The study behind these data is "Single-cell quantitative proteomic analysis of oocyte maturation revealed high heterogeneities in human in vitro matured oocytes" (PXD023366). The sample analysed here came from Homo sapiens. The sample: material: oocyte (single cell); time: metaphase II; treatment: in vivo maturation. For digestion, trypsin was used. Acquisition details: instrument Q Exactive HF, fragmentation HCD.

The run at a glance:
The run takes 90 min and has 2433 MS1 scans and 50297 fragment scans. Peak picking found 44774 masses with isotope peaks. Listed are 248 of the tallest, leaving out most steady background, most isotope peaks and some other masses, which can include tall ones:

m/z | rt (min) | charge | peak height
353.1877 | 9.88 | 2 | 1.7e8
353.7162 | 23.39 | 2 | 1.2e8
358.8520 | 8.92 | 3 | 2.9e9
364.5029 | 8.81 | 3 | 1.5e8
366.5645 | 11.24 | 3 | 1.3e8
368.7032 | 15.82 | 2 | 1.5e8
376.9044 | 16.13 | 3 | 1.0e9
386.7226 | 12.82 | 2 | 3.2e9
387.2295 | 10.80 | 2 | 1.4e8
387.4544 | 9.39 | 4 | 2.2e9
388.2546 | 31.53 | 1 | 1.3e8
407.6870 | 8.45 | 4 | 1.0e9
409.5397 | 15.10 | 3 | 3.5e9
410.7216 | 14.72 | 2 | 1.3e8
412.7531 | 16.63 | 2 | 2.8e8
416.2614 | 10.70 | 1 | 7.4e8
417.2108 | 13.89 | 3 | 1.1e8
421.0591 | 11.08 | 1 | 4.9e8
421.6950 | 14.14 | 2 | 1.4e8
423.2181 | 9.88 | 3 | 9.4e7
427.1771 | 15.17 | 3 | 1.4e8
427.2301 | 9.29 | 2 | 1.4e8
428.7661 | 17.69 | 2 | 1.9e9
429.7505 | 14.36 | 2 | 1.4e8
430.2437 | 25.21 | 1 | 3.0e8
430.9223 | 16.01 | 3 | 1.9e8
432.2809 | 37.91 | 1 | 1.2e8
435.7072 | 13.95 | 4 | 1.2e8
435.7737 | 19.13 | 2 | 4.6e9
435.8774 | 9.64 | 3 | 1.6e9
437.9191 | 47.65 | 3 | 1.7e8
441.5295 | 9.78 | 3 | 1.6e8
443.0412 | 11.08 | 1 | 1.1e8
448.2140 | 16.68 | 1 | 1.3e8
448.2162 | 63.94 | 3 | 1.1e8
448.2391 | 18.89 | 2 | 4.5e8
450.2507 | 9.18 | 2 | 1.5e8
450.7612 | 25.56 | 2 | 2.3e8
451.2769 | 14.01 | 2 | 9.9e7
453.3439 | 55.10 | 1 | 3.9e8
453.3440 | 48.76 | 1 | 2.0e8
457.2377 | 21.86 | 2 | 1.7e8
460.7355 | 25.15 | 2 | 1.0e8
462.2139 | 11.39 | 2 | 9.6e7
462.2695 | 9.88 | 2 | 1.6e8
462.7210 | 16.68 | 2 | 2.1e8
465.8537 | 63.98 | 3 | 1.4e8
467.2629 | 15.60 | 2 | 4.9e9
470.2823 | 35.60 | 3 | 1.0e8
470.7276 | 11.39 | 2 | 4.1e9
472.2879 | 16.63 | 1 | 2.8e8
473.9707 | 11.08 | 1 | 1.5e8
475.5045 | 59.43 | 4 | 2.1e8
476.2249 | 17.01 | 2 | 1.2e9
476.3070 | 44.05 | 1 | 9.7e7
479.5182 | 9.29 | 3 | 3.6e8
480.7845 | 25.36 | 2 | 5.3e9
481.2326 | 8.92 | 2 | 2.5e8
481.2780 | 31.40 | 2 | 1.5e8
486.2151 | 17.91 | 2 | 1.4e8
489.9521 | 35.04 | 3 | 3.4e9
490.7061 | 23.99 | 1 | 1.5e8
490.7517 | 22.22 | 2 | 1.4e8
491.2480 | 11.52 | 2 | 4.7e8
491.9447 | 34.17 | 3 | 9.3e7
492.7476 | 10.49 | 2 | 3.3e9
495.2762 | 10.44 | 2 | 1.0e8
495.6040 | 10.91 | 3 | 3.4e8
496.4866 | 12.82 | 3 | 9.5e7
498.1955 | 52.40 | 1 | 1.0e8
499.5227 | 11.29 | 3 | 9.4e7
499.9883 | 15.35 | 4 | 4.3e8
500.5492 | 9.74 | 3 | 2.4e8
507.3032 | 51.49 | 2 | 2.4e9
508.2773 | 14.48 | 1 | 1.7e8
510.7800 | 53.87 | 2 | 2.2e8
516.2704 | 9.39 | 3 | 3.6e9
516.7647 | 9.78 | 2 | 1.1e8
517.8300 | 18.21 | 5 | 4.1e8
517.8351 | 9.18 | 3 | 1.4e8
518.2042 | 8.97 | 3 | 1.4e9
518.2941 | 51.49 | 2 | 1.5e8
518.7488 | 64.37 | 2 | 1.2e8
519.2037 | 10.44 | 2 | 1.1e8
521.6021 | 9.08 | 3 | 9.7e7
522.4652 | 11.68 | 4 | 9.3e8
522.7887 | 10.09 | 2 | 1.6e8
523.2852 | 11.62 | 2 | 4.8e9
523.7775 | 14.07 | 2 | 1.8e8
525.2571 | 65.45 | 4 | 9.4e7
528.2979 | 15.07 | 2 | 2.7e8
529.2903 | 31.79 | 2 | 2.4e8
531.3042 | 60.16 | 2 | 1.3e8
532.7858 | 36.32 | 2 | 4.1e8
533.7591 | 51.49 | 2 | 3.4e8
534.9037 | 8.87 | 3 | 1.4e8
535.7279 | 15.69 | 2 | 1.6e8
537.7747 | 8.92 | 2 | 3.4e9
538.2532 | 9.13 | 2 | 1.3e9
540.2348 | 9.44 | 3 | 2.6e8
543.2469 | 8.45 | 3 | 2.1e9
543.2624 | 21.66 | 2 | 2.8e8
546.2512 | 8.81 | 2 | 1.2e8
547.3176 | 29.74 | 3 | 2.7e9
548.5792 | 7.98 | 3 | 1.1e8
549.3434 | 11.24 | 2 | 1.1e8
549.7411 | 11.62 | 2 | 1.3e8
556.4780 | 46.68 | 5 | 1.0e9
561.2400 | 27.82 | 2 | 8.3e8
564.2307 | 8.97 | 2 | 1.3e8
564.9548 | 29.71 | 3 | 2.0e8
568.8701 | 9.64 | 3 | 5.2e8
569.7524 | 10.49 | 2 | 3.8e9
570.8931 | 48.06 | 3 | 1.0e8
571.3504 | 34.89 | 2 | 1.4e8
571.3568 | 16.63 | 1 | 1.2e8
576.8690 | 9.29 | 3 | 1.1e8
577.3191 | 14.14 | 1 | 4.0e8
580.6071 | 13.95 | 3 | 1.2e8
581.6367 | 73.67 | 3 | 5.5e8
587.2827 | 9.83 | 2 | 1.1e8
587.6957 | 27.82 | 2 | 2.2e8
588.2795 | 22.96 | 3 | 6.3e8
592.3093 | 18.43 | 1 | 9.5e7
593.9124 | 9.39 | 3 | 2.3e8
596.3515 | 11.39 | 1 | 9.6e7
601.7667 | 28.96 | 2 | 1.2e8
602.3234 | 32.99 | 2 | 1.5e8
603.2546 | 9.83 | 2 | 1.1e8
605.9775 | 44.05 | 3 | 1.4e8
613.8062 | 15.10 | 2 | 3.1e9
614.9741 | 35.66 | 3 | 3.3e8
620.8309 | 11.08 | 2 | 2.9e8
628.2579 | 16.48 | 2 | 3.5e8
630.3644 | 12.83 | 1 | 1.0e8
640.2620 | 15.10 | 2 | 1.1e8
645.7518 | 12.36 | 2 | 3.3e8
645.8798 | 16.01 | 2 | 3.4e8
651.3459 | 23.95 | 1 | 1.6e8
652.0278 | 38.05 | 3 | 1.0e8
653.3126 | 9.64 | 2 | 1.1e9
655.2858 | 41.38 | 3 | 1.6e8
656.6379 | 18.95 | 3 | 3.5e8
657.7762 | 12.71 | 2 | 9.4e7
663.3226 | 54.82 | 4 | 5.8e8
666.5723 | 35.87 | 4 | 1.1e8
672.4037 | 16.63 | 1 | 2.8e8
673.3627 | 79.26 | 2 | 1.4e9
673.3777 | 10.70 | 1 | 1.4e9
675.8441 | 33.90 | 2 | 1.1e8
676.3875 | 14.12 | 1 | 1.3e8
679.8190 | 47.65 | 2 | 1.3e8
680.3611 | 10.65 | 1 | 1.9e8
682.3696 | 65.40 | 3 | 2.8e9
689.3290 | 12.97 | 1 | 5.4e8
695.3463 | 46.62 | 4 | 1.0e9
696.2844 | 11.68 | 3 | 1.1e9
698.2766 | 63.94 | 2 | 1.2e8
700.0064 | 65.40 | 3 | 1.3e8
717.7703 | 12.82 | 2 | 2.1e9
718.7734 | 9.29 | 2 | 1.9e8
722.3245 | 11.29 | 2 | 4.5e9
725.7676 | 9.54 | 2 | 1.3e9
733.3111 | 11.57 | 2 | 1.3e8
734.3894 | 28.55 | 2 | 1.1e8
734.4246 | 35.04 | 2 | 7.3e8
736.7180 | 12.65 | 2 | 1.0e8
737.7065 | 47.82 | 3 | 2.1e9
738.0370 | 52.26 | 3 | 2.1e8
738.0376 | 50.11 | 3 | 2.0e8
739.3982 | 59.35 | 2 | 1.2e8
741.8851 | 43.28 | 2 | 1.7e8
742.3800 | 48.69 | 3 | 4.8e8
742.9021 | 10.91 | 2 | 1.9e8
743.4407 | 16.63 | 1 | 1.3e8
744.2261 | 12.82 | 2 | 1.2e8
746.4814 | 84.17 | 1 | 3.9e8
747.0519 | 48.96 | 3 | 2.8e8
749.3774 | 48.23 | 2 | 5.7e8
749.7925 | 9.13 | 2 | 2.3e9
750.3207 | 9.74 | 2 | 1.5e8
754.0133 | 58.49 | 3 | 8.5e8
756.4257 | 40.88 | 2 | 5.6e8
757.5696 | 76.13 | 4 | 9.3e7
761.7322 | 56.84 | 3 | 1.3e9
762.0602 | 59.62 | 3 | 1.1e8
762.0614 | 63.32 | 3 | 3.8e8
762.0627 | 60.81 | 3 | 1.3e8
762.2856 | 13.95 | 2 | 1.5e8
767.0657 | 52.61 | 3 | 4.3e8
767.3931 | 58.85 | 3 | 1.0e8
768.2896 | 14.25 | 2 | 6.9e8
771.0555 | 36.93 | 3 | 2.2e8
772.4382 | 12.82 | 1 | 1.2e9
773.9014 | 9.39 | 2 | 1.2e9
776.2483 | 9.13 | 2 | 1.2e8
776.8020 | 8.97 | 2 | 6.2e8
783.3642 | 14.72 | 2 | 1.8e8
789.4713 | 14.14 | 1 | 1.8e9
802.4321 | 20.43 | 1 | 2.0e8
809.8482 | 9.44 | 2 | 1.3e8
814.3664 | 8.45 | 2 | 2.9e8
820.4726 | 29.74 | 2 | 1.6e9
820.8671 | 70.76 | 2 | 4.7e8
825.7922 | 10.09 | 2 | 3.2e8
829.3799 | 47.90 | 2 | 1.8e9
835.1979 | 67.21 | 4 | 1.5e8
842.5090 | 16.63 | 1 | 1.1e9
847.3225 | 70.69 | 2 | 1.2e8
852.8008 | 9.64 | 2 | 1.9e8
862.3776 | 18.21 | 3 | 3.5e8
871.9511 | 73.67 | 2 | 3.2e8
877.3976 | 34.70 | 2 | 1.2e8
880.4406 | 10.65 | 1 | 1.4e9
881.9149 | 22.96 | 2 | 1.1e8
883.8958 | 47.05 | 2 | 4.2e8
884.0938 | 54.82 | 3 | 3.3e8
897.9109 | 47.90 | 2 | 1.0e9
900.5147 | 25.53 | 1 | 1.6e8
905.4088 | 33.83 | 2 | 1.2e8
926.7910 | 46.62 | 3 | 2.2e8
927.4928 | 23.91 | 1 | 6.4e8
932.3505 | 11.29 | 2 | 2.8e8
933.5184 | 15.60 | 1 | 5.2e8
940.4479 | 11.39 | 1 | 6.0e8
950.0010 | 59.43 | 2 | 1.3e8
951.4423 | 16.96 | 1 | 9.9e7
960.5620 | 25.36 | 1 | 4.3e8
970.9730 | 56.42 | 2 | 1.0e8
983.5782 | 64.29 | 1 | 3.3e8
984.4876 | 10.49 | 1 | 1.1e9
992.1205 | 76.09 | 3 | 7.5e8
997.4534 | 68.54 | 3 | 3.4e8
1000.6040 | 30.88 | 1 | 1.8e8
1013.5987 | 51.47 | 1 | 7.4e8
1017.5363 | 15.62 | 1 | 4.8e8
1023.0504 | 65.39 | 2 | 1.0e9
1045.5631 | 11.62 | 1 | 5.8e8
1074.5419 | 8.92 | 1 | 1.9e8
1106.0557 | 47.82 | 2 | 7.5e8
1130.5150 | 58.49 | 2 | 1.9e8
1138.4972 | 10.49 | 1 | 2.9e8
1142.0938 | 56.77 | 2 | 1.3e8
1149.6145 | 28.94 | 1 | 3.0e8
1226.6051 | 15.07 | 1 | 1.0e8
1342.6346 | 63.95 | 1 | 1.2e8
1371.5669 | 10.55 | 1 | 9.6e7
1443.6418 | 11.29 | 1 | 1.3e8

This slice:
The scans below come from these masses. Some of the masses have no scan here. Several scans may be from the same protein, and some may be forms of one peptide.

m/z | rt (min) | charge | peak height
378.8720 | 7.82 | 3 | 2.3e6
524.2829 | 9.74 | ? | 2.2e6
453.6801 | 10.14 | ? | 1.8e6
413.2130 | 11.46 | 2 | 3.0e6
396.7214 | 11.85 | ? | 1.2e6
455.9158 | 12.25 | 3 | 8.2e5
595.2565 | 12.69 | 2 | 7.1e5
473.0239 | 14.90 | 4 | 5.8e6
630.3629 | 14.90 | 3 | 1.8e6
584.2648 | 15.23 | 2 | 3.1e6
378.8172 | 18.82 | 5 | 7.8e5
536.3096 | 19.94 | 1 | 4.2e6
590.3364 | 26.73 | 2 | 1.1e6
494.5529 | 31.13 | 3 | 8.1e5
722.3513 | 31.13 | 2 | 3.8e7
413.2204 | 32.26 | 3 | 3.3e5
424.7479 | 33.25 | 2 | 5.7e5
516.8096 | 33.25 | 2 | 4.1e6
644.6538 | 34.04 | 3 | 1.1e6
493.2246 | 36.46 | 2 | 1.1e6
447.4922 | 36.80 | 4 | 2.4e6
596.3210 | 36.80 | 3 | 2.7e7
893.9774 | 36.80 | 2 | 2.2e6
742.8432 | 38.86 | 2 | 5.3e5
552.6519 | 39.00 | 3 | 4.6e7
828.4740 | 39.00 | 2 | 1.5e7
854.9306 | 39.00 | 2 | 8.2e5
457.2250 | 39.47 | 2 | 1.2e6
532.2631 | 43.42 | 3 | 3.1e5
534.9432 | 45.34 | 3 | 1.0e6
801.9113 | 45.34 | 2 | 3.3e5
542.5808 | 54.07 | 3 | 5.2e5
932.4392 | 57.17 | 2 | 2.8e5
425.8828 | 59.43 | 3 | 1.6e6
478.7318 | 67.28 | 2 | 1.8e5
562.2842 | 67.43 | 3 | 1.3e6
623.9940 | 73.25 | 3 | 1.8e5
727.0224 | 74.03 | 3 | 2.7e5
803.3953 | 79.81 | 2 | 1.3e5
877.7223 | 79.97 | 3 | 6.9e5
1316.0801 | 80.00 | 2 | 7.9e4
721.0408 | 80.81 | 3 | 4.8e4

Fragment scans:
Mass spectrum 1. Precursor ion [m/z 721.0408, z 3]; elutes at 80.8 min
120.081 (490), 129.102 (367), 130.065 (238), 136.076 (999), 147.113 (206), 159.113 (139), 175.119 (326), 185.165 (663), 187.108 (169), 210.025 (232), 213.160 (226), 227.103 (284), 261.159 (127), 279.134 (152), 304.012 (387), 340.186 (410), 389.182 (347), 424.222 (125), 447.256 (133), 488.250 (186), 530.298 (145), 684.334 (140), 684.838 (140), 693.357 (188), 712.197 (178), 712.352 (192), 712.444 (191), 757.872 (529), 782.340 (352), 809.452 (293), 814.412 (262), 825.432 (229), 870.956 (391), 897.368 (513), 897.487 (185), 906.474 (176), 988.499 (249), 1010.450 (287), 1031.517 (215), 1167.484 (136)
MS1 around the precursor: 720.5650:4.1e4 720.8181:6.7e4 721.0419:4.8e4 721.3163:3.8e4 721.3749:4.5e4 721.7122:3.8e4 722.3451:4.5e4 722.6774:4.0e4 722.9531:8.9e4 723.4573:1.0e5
Interpretation: LVPLLDTGDIIIDGGNSEYR via the M+1 peak (90%)
Ions assigned:
136.076: Y immonium
175.119: y1
185.165: a2
213.160: b2
782.340: y7
897.368: y8
1010.450: y9

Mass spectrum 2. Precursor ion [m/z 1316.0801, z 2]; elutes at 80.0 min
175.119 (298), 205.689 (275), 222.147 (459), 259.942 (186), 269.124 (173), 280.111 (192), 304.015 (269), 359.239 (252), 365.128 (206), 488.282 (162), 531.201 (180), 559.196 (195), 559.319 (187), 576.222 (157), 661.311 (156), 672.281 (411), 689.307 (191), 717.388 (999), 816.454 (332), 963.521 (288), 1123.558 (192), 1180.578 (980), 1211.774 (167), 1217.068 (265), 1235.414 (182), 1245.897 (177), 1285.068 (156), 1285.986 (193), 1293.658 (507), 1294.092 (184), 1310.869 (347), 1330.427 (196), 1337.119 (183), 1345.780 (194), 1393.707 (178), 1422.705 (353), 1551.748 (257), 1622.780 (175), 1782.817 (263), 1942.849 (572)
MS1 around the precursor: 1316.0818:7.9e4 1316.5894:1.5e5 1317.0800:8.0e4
Interpretation: C(cam)FGPNIC(cam)C(cam)AEELGC(cam)FVGTAEALR (99%)
Ions assigned:
175.119: y1
269.124: int(GPN)
280.111: a2
359.239: y3
365.128: b3
488.282: y4
559.196: b5-NH3
559.319: y5
576.222: b5
661.311: a6
672.281: b6-NH3
689.307: b6
717.388: y7
816.454: y8
963.521: y9
1123.558: y10
1180.578: y11
1293.658: y12
1422.705: y13
1551.748: y14
1622.780: y15
1782.817: y16
1942.849: y17

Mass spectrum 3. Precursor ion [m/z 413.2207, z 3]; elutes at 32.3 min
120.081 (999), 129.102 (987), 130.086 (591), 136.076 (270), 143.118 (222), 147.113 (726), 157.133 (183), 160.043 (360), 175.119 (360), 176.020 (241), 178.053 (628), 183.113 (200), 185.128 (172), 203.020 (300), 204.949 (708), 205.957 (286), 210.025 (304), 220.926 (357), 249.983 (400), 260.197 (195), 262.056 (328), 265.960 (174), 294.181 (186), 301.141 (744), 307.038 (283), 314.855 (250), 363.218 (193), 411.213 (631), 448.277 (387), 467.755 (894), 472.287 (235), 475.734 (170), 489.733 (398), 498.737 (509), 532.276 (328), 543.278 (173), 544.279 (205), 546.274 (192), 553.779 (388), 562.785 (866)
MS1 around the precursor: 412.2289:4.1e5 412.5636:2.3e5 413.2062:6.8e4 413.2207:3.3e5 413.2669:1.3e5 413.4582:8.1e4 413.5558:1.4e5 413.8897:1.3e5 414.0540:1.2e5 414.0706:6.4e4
Interpretation: LKEELIDAIR with a calcium ion in place of two protons (+37.947 Da); the site is not settled (60%); else none of these (40%)
Ions assigned:
175.119: y1
294.181: y5^2
475.734: b8^2
489.733: y8-H2O^2
498.737: y8^2
532.276: b9^2
553.779: y9-H2O^2
562.785: y9^2

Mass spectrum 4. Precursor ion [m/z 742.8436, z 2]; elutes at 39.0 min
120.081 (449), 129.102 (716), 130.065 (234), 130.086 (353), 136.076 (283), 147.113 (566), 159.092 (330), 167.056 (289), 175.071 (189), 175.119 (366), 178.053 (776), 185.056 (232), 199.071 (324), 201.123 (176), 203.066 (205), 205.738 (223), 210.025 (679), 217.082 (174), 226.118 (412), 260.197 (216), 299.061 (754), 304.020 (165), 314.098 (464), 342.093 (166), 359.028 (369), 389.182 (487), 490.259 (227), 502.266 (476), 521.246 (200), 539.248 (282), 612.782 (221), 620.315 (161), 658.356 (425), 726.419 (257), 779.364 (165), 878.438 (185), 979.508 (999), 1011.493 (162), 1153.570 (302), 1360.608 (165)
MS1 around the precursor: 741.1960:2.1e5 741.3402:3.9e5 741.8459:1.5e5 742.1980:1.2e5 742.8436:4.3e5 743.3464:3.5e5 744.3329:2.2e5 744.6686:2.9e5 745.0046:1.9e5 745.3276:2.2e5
Interpretation: DSESSPSDFSVSLK (90%)
Ions assigned:
120.081: F immonium
129.102: y1-H2O
130.086: y1-NH3
147.113: y1
175.071: a2
185.056: b2-H2O
203.066: b2
260.197: y2
314.098: b3-H2O
490.259: y9^2
979.508: y9
1153.570: y11

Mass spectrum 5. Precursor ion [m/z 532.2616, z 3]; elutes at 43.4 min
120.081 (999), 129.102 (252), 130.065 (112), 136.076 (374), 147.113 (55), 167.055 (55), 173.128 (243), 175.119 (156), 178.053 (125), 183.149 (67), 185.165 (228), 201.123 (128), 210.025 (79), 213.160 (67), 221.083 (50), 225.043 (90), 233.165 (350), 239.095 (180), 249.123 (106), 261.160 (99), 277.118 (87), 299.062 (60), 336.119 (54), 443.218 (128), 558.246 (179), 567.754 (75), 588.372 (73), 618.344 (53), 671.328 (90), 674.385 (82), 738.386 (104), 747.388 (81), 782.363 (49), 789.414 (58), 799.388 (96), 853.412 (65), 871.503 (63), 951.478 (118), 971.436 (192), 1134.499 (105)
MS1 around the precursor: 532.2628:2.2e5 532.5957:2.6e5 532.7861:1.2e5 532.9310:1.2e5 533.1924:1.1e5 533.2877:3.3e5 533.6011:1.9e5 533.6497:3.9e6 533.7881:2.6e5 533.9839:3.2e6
Interpretation: FLSLYGDQIDMHR (99%)
Ions assigned:
120.081: F immonium
136.076: Y immonium
173.128: int(LS-CO)
175.119: y1
201.123: int(LS)
233.165: a2
261.160: b2
336.119: int(YGD)
443.218: y3
558.246: y4
567.754: y9^2
671.328: y5
782.363: y6-NH3
799.388: y6
971.436: y8
1134.499: y9

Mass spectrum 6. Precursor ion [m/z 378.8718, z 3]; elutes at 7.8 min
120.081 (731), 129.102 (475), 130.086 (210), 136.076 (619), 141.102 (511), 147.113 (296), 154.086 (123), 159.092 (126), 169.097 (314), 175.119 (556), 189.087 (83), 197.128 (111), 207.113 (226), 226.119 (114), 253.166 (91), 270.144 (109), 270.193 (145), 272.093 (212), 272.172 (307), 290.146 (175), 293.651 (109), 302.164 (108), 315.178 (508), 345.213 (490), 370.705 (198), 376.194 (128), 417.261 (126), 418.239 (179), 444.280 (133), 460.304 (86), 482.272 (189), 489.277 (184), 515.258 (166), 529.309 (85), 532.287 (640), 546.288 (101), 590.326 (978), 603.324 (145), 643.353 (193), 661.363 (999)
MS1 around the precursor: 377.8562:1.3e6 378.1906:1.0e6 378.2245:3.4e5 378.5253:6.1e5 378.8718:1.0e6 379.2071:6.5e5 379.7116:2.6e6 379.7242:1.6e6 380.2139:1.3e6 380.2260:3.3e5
Interpretation: RLFDANKDR (99%)
Ions assigned:
120.081: F immonium
175.119: y1
253.166: b2-NH3
270.193: b2
290.146: y2
293.651: b5-NH3^2
302.164: b5^2
417.261: b3
418.239: y3
515.258: b4-NH3
532.287: b4
603.324: b5

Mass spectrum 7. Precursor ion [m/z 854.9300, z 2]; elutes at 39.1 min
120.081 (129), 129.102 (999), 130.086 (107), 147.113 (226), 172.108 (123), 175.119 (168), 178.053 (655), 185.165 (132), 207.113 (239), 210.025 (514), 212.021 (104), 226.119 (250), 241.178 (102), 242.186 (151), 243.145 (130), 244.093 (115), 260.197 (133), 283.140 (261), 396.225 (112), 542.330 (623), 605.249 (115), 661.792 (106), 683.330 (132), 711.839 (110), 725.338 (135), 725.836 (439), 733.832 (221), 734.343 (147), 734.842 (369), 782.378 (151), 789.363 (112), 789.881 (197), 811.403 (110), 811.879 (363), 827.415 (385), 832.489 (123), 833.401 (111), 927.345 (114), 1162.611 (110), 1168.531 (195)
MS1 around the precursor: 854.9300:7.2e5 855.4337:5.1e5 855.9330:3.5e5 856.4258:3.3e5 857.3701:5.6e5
Interpretation: LKPQYLEELPGQLK plus an iron(III) ion in place of three protons (+52.911 Da), site not determined (40%); else none of these (60%)
Ions assigned:
129.102: y1-H2O
130.086: y1-NH3
147.113: y1
242.186: b2
260.197: y2
283.140: int(PGQ)
396.225: int(LPGQ)
542.330: y5
725.338: b12^2
734.343: y12^2

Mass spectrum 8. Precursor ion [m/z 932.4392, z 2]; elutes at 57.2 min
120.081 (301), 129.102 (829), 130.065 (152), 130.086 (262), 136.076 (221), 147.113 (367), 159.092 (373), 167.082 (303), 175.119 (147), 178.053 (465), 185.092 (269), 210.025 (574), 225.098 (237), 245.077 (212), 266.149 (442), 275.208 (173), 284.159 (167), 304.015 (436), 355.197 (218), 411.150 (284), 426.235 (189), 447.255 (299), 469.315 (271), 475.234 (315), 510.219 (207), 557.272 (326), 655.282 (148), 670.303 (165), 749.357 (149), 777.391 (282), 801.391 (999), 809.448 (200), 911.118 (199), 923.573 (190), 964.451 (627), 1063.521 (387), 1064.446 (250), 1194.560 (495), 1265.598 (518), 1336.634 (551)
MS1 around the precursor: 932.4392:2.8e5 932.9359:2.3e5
Interpretation: DEPSVAAMVYPFTGDHK (90%)
Ions assigned:
120.081: F immonium
129.102: y1-H2O
130.086: y1-NH3
136.076: Y immonium
147.113: y1
167.082: int(PS-H2O)
185.092: int(PS)
245.077: b2
266.149: int(PSV-H2O)
284.159: int(PSV)
355.197: int(PSVA)
411.150: b4-H2O
426.235: int(PSVAA)
510.219: b5-H2O
557.272: y5
655.282: int(PFTGDH)
670.303: b7
801.391: y7
964.451: y8
1063.521: y9
1194.560: y10
1265.598: y11
1336.634: y12

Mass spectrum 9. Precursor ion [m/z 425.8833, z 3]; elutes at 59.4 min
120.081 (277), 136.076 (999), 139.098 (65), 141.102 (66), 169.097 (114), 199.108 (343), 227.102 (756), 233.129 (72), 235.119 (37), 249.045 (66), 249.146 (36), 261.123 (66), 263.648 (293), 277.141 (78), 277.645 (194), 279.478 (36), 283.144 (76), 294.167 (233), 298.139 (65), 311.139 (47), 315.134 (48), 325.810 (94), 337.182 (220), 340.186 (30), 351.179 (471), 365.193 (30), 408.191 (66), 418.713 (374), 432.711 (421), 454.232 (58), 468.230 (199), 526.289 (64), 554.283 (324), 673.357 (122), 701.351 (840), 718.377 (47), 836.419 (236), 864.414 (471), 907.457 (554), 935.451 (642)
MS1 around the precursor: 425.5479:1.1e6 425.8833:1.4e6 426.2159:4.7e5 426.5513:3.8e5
Interpretation: unknown

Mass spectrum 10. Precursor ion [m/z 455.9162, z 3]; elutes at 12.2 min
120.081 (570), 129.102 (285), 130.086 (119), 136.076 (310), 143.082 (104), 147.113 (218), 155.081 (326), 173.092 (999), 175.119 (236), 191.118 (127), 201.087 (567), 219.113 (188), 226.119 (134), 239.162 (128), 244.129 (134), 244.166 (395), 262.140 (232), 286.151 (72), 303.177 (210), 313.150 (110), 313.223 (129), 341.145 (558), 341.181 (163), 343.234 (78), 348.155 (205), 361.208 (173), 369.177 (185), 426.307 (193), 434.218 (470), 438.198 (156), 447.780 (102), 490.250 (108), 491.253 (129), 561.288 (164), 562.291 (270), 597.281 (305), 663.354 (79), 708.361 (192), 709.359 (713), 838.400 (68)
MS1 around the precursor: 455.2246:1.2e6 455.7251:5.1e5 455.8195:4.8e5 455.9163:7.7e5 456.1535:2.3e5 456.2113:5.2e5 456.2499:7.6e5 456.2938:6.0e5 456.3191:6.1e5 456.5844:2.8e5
Interpretation: KAILTNQYMQR (99%)
Ions assigned:
136.076: Y immonium
175.119: y1
286.151: y2-NH3
303.177: y2
313.223: b3
426.307: b4
434.218: y3
597.281: y4

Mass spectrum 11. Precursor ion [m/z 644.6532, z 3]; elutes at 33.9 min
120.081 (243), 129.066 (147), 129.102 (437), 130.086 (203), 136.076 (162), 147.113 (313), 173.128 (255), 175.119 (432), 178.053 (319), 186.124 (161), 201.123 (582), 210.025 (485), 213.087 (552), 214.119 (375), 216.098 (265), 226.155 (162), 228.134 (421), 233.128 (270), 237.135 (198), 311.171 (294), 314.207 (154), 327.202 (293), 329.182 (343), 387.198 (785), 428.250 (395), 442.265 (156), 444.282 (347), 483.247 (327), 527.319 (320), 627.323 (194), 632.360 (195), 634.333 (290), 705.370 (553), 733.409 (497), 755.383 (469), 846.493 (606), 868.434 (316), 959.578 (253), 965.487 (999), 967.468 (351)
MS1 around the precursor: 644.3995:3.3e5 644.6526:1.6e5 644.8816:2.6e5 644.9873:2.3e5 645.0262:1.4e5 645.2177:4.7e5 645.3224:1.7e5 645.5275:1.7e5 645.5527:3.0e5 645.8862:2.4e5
Interpretation: KPWSQQPDPYANLMTR (99%)
Ions assigned:
136.076: Y immonium
175.119: y1
226.155: b2
483.247: y8^2
627.323: b5
634.333: y5
705.370: y6
755.383: b6
868.434: y7
965.487: y8
967.468: b8

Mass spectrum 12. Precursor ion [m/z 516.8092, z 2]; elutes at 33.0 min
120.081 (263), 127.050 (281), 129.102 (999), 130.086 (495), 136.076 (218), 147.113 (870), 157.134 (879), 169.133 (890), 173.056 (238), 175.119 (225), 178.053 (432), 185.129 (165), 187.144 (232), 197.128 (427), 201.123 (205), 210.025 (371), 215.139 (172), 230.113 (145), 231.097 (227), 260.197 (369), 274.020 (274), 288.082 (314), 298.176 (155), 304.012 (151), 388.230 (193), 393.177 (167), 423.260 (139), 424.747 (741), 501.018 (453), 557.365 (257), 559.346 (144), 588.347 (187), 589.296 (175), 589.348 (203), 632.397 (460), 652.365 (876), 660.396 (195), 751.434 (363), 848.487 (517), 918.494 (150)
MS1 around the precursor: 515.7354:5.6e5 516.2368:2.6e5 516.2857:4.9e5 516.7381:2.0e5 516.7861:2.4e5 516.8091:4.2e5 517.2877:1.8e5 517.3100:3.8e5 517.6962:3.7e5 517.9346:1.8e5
Interpretation: AIPVTQYLK (99%)
Ions assigned:
129.102: y1-H2O
130.086: y1-NH3
136.076: Y immonium
147.113: y1
157.134: a2
185.129: b2
260.197: y2
298.176: int(PVT)
393.177: int(TQY)
423.260: y3
424.747: y7^2
589.296: int(PVTQY)
652.365: y5
751.434: y6
848.487: y7

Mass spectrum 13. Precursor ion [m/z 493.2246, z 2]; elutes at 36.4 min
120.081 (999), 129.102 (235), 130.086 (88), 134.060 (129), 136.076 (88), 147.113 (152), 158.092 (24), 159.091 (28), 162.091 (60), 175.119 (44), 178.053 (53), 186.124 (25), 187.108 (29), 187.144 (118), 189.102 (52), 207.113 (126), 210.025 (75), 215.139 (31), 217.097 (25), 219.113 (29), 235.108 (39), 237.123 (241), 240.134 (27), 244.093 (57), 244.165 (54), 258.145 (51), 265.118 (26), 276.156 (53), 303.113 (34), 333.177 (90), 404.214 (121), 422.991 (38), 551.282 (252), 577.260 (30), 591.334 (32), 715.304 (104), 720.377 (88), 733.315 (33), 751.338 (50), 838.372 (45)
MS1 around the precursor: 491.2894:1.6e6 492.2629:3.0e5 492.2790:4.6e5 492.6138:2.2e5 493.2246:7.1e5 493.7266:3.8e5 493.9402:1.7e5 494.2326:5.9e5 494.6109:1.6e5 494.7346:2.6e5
Interpretation: FS(-h2o)AM(ox)FQEK (25%); else FSAM(ox)FQE(-h2o)K (5%); else none of these (70%)
Ions assigned, taking the likeliest candidate:
120.081: F immonium
129.102: y1-H2O
130.086: y1-NH3
147.113: y1
189.102: a2
217.097: b2
258.145: y2-H2O
276.156: y2
404.214: y3
551.282: y4
751.338: y6-H2O
838.372: y7

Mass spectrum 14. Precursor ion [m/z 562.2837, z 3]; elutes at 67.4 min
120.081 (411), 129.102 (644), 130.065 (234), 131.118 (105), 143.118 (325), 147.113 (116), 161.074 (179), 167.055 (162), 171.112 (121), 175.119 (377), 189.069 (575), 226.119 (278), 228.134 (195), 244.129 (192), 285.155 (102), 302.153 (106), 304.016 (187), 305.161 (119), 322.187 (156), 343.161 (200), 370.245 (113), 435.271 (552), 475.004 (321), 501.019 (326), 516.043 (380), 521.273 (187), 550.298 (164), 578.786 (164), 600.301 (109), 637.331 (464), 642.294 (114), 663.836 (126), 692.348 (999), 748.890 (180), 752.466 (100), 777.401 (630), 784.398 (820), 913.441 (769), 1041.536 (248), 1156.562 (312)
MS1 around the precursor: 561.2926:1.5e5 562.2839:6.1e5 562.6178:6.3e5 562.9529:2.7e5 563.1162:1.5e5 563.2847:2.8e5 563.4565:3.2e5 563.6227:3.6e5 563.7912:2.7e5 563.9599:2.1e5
Interpretation: MGIGGLDKEFSDIFR (99%)
Ions assigned:
120.081: F immonium
143.118: int(GI-CO)
161.074: a2
171.112: int(GI)
175.119: y1
189.069: b2
228.134: int(GIG)
244.129: int(DK)
285.155: int(GIGG)
302.153: b3
305.161: y2-NH3
322.187: y2
343.161: int(GGLD)
435.271: y3
521.273: y8^2
550.298: y4
578.786: y9^2
637.331: y5
663.836: y11^2
692.348: y12^2
748.890: y13^2
777.401: y14^2
784.398: y6
913.441: y7
1041.536: y8
1156.562: y9

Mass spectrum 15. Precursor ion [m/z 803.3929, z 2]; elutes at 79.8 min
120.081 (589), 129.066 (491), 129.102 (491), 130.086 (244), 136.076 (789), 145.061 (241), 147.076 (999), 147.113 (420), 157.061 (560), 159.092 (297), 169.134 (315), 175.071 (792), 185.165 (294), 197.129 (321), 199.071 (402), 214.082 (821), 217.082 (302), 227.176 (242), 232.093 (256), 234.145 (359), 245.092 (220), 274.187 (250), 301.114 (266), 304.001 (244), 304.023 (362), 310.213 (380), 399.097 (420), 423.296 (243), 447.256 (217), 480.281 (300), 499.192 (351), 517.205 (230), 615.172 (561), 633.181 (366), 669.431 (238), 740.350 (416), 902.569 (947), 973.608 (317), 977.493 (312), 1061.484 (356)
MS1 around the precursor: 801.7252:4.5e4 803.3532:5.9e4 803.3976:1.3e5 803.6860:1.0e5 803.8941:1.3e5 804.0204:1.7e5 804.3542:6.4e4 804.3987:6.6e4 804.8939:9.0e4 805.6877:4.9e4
Interpretation: C(pyrocam)GSEDTAPVIIFVSK (35%); else none of these (65%)
Ions assigned:
120.081: F immonium
129.102: y1-H2O
130.086: y1-NH3
147.113: y1
234.145: y2
310.213: int(PVI)
399.097: b4-H2O
423.296: int(PVII)
447.256: int(IFVS)
480.281: y4
615.172: b6-H2O
633.181: b6
669.431: int(PVIIFV)
902.569: y8
973.608: y9

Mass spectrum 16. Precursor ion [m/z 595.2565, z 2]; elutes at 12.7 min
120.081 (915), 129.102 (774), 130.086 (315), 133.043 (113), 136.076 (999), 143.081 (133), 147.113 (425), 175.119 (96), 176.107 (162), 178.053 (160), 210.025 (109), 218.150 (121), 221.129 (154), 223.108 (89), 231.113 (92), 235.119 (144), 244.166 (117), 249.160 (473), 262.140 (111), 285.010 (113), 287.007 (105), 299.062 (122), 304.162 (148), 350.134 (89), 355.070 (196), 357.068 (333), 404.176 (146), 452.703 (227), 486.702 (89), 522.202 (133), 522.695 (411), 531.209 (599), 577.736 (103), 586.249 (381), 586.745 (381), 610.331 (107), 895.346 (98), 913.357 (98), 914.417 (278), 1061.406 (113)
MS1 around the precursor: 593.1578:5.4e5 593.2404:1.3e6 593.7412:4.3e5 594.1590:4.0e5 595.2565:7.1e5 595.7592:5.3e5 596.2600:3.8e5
Interpretation: YIDQEELNK with a calcium ion in place of two protons (+37.947 Da); the site is not settled (40%); else none of these (60%)
Ions assigned:
129.102: y1-H2O
130.086: y1-NH3
136.076: Y immonium
147.113: y1
249.160: a2
586.249: precursor-H2O^2
586.745: precursor-NH3^2
895.346: y7-H2O
913.357: y7

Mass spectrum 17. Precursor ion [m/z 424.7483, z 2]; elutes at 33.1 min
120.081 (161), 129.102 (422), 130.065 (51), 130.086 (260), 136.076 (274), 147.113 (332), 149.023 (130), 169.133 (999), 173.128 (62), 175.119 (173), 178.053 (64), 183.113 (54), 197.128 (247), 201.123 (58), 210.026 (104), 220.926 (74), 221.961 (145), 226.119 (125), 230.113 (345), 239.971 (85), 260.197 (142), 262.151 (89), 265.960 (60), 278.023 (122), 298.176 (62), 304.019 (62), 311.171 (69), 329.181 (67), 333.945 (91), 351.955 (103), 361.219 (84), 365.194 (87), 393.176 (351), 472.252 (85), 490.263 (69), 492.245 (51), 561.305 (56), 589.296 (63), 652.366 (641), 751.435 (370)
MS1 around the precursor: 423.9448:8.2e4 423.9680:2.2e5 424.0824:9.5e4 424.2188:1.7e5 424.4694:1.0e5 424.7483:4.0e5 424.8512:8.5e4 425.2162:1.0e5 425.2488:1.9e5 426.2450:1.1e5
Relative to scan 12, this peptide measures about 184.12 Da lighter. The two peak together, so the shorter may have broken off the longer in the ion source. Shared peaks include scan 12's y1, y2, y5 and y6.
Interpretation: PVTQYLK (95%)
Ions assigned:
129.102: y1-H2O
130.086: y1-NH3
136.076: Y immonium
147.113: y1
169.133: a2
173.128: int(VT-CO)
183.113: int(VT-H2O)
197.128: b2
201.123: int(VT)
230.113: int(TQ)
260.197: y2
298.176: b3
311.171: int(VTQ-H2O)
329.181: int(VTQ)
393.176: int(TQY)
492.245: int(VTQY)
561.305: a5
589.296: b5
652.366: y5
751.435: y6

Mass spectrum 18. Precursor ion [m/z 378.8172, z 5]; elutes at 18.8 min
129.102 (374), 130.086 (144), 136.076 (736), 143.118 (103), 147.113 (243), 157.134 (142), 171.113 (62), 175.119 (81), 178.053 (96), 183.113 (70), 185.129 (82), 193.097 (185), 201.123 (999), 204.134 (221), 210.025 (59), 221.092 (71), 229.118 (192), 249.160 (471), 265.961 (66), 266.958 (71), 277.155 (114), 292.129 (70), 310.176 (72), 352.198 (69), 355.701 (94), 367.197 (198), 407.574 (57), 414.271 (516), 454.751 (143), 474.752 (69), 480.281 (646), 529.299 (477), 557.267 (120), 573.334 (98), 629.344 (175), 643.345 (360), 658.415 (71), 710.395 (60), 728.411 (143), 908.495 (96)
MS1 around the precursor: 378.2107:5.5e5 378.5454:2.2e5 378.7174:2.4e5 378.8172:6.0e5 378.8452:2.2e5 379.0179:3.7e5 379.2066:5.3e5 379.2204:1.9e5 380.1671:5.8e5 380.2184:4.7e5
Interpretation: LRDN(deam)GLLAKPTHGDIIR (75%); else none of these (25%)
Ions assigned:
175.119: y1
355.701: y6^2
407.574: y11^3
454.751: y8^2
557.267: b5
573.334: y5
710.395: y6
908.495: y8

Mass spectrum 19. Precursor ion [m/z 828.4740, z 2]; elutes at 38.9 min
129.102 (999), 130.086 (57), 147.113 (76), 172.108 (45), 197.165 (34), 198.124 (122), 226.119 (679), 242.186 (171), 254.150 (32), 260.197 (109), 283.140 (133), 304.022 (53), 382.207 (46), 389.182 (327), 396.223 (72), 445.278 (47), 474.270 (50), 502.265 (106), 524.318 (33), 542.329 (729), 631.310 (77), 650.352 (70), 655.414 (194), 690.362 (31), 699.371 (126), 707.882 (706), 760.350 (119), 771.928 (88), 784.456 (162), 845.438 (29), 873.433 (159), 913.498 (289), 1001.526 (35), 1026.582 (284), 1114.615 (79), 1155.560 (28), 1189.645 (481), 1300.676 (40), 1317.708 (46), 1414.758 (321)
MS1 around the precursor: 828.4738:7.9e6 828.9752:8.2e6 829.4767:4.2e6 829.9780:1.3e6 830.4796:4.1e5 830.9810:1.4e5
Interpretation: LKPQYLEELPGQLK (99%)
Ions assigned:
129.102: y1-H2O
130.086: y1-NH3
147.113: y1
198.124: int(PQ-CO)
226.119: int(PQ)
242.186: b2
260.197: y2
283.140: int(PGQ)
389.182: int(PQY)
396.223: int(LPGQ)
445.278: y4
502.265: int(PQYL)
542.329: y5
631.310: int(PQYLE)
650.352: y11-H2O^2
655.414: y6
690.362: b12-NH3^2
699.371: y12-NH3^2
707.882: y12^2
760.350: int(PQYLEE)
771.928: y13^2
784.456: y7
913.498: y8
1001.526: b8
1026.582: y9
1114.615: b9
1189.645: y10
1300.676: y11-NH3
1317.708: y11
1414.758: y12

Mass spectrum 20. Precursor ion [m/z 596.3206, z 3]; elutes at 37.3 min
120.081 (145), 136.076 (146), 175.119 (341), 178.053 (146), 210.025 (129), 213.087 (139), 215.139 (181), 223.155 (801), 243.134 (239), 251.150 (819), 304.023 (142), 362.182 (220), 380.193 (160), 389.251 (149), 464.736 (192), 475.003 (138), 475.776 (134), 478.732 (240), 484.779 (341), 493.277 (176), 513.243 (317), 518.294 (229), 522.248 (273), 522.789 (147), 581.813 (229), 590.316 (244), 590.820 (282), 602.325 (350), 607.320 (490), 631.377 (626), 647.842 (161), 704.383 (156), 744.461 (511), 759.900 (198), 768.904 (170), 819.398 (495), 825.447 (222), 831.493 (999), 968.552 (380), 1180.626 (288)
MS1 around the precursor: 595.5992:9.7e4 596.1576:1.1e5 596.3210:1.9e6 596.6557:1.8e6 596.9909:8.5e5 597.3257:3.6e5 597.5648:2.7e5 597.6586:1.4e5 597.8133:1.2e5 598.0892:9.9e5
Interpretation: HLEINPDHSIIETLR (99%)
Ions assigned:
175.119: y1
213.087: int(PD)
215.139: int(TL)
223.155: a2
243.134: int(LE)
251.150: b2
362.182: b3-H2O
380.193: b3
389.251: y3
475.776: y8-H2O^2
478.732: b8^2
484.779: y8^2
493.277: b4
513.243: b9-H2O^2
518.294: y4
522.248: b9^2
581.813: y10-H2O^2
590.316: precursor-H2O^3
590.820: y10^2
607.320: b5
631.377: y5
647.842: y11^2
744.461: y6
759.900: y13-H2O^2
768.904: y13^2
819.398: b7
825.447: y14^2
831.493: y7
968.552: y8
1180.626: y10

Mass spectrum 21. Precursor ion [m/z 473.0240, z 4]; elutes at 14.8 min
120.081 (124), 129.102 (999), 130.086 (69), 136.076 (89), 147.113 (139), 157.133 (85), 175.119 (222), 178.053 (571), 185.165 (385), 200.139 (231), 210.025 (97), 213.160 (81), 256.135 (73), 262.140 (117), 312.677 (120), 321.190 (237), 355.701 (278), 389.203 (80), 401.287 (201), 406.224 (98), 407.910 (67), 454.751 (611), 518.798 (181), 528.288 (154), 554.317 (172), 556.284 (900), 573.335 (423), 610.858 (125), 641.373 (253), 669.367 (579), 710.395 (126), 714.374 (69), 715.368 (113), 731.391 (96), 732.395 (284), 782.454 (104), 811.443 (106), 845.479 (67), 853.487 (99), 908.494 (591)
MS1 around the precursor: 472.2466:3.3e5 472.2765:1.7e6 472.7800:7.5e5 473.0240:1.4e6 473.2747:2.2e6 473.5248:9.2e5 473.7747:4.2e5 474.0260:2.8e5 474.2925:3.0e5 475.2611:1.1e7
Interpretation: LRDNGLLAKPTHGDIIR (99%)
Ions assigned:
175.119: y1
200.139: int(AK)
355.701: y6^2
401.287: y3
406.224: y7^2
454.751: y8^2
518.798: y9^2
528.288: a5
554.317: y10^2
556.284: b5
573.335: y5
610.858: y11^2
641.373: a6
669.367: b6
710.395: y6
782.454: b7
811.443: y7
853.487: b8
908.494: y8

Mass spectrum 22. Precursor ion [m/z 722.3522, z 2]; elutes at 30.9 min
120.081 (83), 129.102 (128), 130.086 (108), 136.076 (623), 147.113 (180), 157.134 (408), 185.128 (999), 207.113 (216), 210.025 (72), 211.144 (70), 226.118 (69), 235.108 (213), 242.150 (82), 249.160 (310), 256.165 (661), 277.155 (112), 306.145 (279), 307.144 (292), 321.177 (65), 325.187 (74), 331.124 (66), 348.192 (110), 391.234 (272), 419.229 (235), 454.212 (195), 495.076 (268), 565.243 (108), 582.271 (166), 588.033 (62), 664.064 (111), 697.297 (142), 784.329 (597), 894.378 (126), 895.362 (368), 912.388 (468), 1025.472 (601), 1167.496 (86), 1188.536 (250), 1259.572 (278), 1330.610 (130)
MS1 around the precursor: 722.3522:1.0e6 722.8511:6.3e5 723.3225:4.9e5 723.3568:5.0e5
Interpretation: IAAYLQSDQFC(cam)K (99%)
Ions assigned:
120.081: F immonium
129.102: y1-H2O
130.086: y1-NH3
136.076: Y immonium
147.113: y1
157.134: a2
185.128: b2
207.113: int(AY-CO)
235.108: int(AY)
242.150: int(LQ)
249.160: int(YL-CO)
256.165: b3
277.155: int(YL)
306.145: int(AAY)
307.144: y2
331.124: int(QSD)
348.192: int(AYL)
391.234: a4
419.229: b4
454.212: y3
565.243: y4-NH3
582.271: y4
697.297: y5
784.329: y6
894.378: y7-H2O
895.362: y7-NH3
912.388: y7
1025.472: y8
1188.536: y9
1259.572: y10
1330.610: y11

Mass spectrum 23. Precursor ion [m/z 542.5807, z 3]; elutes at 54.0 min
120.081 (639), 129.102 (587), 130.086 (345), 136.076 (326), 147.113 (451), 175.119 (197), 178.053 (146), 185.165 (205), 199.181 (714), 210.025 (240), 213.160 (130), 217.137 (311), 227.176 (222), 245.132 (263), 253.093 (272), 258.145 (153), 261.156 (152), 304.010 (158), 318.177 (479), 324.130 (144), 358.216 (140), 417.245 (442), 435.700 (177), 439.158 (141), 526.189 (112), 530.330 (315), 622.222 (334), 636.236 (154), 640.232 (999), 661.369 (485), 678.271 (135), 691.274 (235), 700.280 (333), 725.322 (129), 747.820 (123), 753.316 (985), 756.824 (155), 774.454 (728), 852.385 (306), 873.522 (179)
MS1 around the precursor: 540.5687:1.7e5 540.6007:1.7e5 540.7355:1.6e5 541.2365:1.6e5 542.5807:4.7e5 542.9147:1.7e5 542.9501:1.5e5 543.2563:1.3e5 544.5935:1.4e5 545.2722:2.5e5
Interpretation: LLLEFTDTSYEEK plus a calcium ion in place of two protons (+37.947 Da), site not determined (40%); else none of these (60%)
Ions assigned:
120.081: F immonium
129.102: y1-H2O
130.086: y1-NH3
136.076: Y immonium
147.113: y1
199.181: a2
227.176: b2
258.145: y2-H2O
691.274: y11-H2O^2
700.280: y11^2
747.820: y12-H2O^2
756.824: y12^2
852.385: b7-H2O

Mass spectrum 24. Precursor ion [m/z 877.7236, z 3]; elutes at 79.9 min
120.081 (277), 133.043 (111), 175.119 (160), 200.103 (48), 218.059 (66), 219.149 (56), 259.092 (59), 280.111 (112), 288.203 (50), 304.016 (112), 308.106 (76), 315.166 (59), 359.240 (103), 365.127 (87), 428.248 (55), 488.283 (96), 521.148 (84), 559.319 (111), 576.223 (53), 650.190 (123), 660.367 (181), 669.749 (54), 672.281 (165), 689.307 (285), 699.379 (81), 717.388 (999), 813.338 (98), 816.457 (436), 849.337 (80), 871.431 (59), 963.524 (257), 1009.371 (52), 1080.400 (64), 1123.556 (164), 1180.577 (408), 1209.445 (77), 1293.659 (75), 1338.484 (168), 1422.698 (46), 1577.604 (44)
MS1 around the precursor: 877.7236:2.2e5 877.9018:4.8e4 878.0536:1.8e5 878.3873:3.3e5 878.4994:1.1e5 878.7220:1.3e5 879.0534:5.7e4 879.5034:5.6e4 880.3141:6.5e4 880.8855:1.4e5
The same neutral mass as scan 2, at another charge and at about the same time. Shared peaks include scan 2's y5, y7, y8, y9, y10, y11, y12 and y13.
Interpretation: C(cam)FGPNIC(cam)C(cam)AEELGC(cam)FVGTAEALR (99%)
Ions assigned:
120.081: F immonium
133.043: a1
175.119: y1
218.059: int(GC(cam))
259.092: int(EE)
280.111: a2
288.203: y2
308.106: b2
359.240: y3
365.127: b3
488.283: y4
521.148: int(C(cam)C(cam)AE)
559.319: y5
576.223: b5
660.367: y6
672.281: b6-NH3
689.307: b6
699.379: y7-H2O
717.388: y7
816.457: y8
849.337: b7
963.524: y9
1009.371: b8
1080.400: b9
1123.556: y10
1180.577: y11
1209.445: b10
1293.659: y12
1338.484: b11
1422.698: y13

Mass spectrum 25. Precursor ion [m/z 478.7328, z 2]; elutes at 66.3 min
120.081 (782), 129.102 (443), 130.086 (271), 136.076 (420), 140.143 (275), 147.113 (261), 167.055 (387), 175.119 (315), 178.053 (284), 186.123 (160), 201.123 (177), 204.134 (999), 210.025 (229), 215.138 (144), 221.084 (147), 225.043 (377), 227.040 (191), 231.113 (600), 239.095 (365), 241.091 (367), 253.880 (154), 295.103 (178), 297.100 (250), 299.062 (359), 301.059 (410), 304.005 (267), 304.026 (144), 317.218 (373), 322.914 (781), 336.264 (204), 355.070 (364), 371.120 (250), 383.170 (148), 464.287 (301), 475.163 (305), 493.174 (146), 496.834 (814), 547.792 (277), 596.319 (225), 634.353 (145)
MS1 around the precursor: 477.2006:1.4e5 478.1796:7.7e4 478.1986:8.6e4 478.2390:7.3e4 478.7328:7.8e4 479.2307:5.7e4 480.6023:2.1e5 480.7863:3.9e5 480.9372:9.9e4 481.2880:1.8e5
Interpretation: (pyro)-QFSM(ox)FLGK (99%)
Ions assigned:
120.081: F immonium
129.102: y1-H2O
130.086: y1-NH3
147.113: y1
186.123: y2-H2O
204.134: y2
231.113: a2
317.218: y3
464.287: y4
475.163: b4-H2O
493.174: b4
634.353: y6-CH4SO

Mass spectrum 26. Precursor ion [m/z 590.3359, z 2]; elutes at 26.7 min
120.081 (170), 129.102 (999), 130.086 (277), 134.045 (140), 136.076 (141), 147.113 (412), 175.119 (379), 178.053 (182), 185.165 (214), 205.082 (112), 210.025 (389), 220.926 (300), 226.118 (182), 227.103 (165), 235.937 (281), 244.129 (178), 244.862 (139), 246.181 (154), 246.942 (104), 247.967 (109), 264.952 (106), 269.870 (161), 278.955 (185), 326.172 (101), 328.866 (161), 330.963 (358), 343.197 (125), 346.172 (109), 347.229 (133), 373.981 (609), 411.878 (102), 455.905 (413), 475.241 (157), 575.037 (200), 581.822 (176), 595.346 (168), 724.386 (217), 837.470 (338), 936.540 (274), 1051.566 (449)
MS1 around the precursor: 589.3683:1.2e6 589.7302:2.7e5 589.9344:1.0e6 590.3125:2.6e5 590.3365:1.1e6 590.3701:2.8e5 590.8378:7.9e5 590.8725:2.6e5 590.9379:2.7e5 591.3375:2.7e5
Interpretation: KDVLETFTVK (99%)
Ions assigned:
120.081: F immonium
129.102: y1-H2O
130.086: y1-NH3
147.113: y1
226.118: b2-H2O
227.103: b2-NH3
244.129: b2
246.181: y2
326.172: b3-NH3
343.197: b3
347.229: y3
581.822: precursor-NH3^2
595.346: y5
724.386: y6
837.470: y7
936.540: y8
1051.566: y9

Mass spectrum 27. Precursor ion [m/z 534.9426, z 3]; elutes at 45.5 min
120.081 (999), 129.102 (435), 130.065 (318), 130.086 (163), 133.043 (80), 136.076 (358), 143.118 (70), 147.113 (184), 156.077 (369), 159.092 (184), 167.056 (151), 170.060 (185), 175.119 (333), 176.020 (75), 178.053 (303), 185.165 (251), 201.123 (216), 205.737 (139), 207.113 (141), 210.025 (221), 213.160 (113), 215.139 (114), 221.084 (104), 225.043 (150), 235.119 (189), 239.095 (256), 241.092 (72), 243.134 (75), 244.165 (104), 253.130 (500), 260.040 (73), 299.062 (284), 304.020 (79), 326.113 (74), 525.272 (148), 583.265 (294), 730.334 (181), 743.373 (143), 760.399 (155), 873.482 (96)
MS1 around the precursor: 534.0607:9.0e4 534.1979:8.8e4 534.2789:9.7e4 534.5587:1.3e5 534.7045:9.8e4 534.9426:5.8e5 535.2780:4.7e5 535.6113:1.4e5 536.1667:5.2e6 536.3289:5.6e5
Interpretation: KFIQENIFGIC(cam)PH (90%)
Ions assigned:
120.081: F immonium
133.043: C(cam) immonium
156.077: y1
235.119: y2-H2O
253.130: y2
583.265: y5
730.334: y6
743.373: b6-NH3
760.399: b6
873.482: b7

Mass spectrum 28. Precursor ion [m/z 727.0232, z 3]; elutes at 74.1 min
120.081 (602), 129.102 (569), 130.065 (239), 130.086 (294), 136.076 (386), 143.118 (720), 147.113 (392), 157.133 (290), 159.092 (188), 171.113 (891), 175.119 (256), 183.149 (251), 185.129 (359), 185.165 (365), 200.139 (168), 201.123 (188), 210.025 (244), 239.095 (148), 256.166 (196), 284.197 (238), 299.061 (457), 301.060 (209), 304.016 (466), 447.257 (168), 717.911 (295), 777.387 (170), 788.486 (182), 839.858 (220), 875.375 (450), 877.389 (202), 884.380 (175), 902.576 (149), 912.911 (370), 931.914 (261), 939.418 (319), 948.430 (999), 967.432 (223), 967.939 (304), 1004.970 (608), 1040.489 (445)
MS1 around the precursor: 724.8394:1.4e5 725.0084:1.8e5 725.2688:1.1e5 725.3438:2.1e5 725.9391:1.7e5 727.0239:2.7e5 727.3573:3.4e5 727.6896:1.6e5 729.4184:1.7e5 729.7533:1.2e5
Interpretation: VAIAALEVLEEENLAENADK, carrying a potassium ion in place of a proton (+37.956 Da) at an undetermined site (40%); else none of these (60%)
Ions assigned:
129.102: y1-H2O
130.086: y1-NH3
143.118: a2
147.113: y1
157.133: int(AI-CO)
171.113: b2
185.129: int(AI)
256.166: int(AIA)
284.197: b3
877.389: y15^2
912.911: y16^2
939.418: y17-H2O^2
948.430: y17^2
1004.970: y18^2
1040.489: y19^2

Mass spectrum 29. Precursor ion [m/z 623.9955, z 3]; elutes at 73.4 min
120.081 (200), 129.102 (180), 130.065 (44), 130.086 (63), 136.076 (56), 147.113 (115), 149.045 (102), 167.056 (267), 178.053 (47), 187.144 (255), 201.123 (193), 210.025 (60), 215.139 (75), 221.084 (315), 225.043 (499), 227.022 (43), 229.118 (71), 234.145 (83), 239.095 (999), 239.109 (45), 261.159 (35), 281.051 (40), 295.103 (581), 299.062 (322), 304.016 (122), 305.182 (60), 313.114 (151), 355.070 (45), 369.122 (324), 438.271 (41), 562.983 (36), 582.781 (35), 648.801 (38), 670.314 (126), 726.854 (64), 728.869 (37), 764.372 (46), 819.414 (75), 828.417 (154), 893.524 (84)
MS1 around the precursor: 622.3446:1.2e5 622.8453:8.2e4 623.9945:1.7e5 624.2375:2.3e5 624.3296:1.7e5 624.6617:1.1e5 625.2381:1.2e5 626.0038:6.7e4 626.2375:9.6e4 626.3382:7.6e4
Interpretation: TLAQLNPESSLFIIASK plus a potassium ion in place of a proton (+37.956 Da), site not determined (40%); else none of these (60%)
Ions assigned:
120.081: F immonium
129.102: y1-H2O
130.086: y1-NH3
147.113: y1
187.144: a2
201.123: y4-NH3^2
215.139: b2
234.145: y2
305.182: y3
728.869: y13^2
819.414: y15-H2O^2
828.417: y15^2

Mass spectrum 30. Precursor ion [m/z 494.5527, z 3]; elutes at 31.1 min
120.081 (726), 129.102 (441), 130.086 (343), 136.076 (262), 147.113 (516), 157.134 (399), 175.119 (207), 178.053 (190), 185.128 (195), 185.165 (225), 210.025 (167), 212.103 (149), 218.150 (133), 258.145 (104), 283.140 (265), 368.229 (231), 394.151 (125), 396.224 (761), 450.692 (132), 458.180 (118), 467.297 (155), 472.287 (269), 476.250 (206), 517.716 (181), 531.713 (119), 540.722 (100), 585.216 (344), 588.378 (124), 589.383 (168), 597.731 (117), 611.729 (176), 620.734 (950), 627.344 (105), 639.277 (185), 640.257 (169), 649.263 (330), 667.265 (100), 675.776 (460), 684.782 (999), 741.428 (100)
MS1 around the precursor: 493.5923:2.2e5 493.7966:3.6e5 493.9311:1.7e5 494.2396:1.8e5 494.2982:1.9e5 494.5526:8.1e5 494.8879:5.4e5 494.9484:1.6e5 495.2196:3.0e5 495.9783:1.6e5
Interpretation: no peptide assigned

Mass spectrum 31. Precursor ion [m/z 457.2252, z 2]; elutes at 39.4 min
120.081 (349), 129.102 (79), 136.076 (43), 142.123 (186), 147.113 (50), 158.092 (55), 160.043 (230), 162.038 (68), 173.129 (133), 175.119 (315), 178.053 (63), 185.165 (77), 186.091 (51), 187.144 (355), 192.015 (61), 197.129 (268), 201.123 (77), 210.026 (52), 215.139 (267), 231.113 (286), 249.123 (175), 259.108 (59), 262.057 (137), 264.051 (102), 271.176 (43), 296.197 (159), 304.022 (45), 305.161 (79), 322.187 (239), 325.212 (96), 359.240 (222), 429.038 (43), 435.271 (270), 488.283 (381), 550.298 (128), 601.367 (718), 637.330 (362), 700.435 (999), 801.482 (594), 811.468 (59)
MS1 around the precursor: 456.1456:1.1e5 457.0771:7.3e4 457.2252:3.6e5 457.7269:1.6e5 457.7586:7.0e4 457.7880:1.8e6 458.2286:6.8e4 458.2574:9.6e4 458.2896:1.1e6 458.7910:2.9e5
Against scan 14, this peptide measures about 771.39 Da lighter. Recurring here: scan 14's y1, y2, y3, y4 and y5.
Interpretation: EFSDIFR (98%)
Ions assigned:
120.081: F immonium
158.092: y1-NH3
175.119: y1
249.123: a2
259.108: b2-H2O
305.161: y2-NH3
322.187: y2
435.271: y3
550.298: y4
637.330: y5

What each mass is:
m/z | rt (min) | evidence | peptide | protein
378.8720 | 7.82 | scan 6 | RLFDANKDR | GPI
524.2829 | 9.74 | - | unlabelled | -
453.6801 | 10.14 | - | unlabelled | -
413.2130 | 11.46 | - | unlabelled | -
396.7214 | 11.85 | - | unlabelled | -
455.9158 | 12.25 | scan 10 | KAILTNQYMQR | PABPC1L
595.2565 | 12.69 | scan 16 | YIDQEELNK + a calcium ion in place of two protons (+37.947 Da) (site open) (only a guess) | HSP90AA1 (or a close relative), if the peptide is right
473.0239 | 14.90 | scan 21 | LRDNGLLAKPTHGDIIR | OAT
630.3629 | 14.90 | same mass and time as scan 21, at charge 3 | LRDNGLLAKPTHGDIIR | OAT
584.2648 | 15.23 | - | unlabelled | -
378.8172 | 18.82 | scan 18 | LRDN(deam)GLLAKPTHGDIIR (uncertain) | OAT, if the peptide is right
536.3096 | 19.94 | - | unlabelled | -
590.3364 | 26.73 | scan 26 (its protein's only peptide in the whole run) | KDVLETFTVK | CD9 (rests on one peptide)
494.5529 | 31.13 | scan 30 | unlabelled | -
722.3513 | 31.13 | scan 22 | IAAYLQSDQFC(cam)K | GSTM3
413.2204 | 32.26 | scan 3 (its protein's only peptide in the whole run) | LKEELIDAIR, carrying a calcium ion in place of two protons (+37.947 Da) at an undetermined site (uncertain) | ENAH, if the peptide is right (rests on one peptide)
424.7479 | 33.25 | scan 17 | PVTQYLK | AFM
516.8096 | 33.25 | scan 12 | AIPVTQYLK | AFM
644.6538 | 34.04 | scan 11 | KPWSQQPDPYANLMTR | PATL2
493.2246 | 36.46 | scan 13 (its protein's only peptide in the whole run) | FS(-h2o)AM(ox)FQEK (only a guess) | PPP1R13B, if the peptide is right (rests on one peptide)
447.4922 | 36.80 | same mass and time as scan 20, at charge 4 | HLEINPDHSIIETLR | HSP90AA1
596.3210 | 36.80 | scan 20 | HLEINPDHSIIETLR | HSP90AA1
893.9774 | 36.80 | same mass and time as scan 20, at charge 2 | HLEINPDHSIIETLR | HSP90AA1
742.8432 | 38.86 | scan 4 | DSESSPSDFSVSLK | NCK2
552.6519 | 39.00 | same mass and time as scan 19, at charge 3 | LKPQYLEELPGQLK | GSTM3
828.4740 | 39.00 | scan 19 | LKPQYLEELPGQLK | GSTM3
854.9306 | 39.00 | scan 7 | LKPQYLEELPGQLK, carrying an iron(III) ion in place of three protons (+52.911 Da) at an undetermined site (only a guess) | GSTM3, if the peptide is right
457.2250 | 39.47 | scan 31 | EFSDIFR | NSF
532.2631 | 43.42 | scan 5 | FLSLYGDQIDMHR | ISOC1
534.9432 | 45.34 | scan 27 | KFIQENIFGIC(cam)PH | PDIA3
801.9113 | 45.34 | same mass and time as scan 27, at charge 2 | KFIQENIFGIC(cam)PH | PDIA3
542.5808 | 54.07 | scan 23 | LLLEFTDTSYEEK + a calcium ion in place of two protons (+37.947 Da) (site open) (only a guess) | GSTM3, if the peptide is right
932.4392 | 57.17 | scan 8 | DEPSVAAMVYPFTGDHK | ACLY
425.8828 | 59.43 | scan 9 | unlabelled | -
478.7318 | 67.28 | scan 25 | (pyro)-QFSM(ox)FLGK | GSTM3
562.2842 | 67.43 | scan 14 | MGIGGLDKEFSDIFR | NSF
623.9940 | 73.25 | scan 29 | TLAQLNPESSLFIIASK + a potassium ion in place of a proton (+37.956 Da) (site open) (only a guess) | GPI, if the peptide is right
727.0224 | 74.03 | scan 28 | VAIAALEVLEEENLAENADK, carrying a potassium ion in place of a proton (+37.956 Da) at an undetermined site (only a guess) | OAT, if the peptide is right
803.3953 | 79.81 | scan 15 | C(pyrocam)GSEDTAPVIIFVSK (only a guess) | EFL1, if the peptide is right
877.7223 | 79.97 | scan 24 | C(cam)FGPNIC(cam)C(cam)AEELGC(cam)FVGTAEALR | OXT
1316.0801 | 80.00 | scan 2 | C(cam)FGPNIC(cam)C(cam)AEELGC(cam)FVGTAEALR | OXT
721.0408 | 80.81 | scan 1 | LVPLLDTGDIIIDGGNSEYR via the M+1 peak | PGD

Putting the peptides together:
- Scans 12 and 17: 2 peptides of Afamin (AFM, P43652). These scans cover residues 206-214 of its 599 residues.
- Scans 14 and 31: 2 peptides of Vesicle-fusing ATPase (NSF, P46459). These scans cover residues 218-232 of its 744 residues.
- Scans 19, 22 and 25: 3 peptides of Glutathione S-transferase Mu 3 (GSTM3, P21266). These scans cover residues 127-148 and 198-209 of its 225 residues. Scans 7 and 23 may belong here too.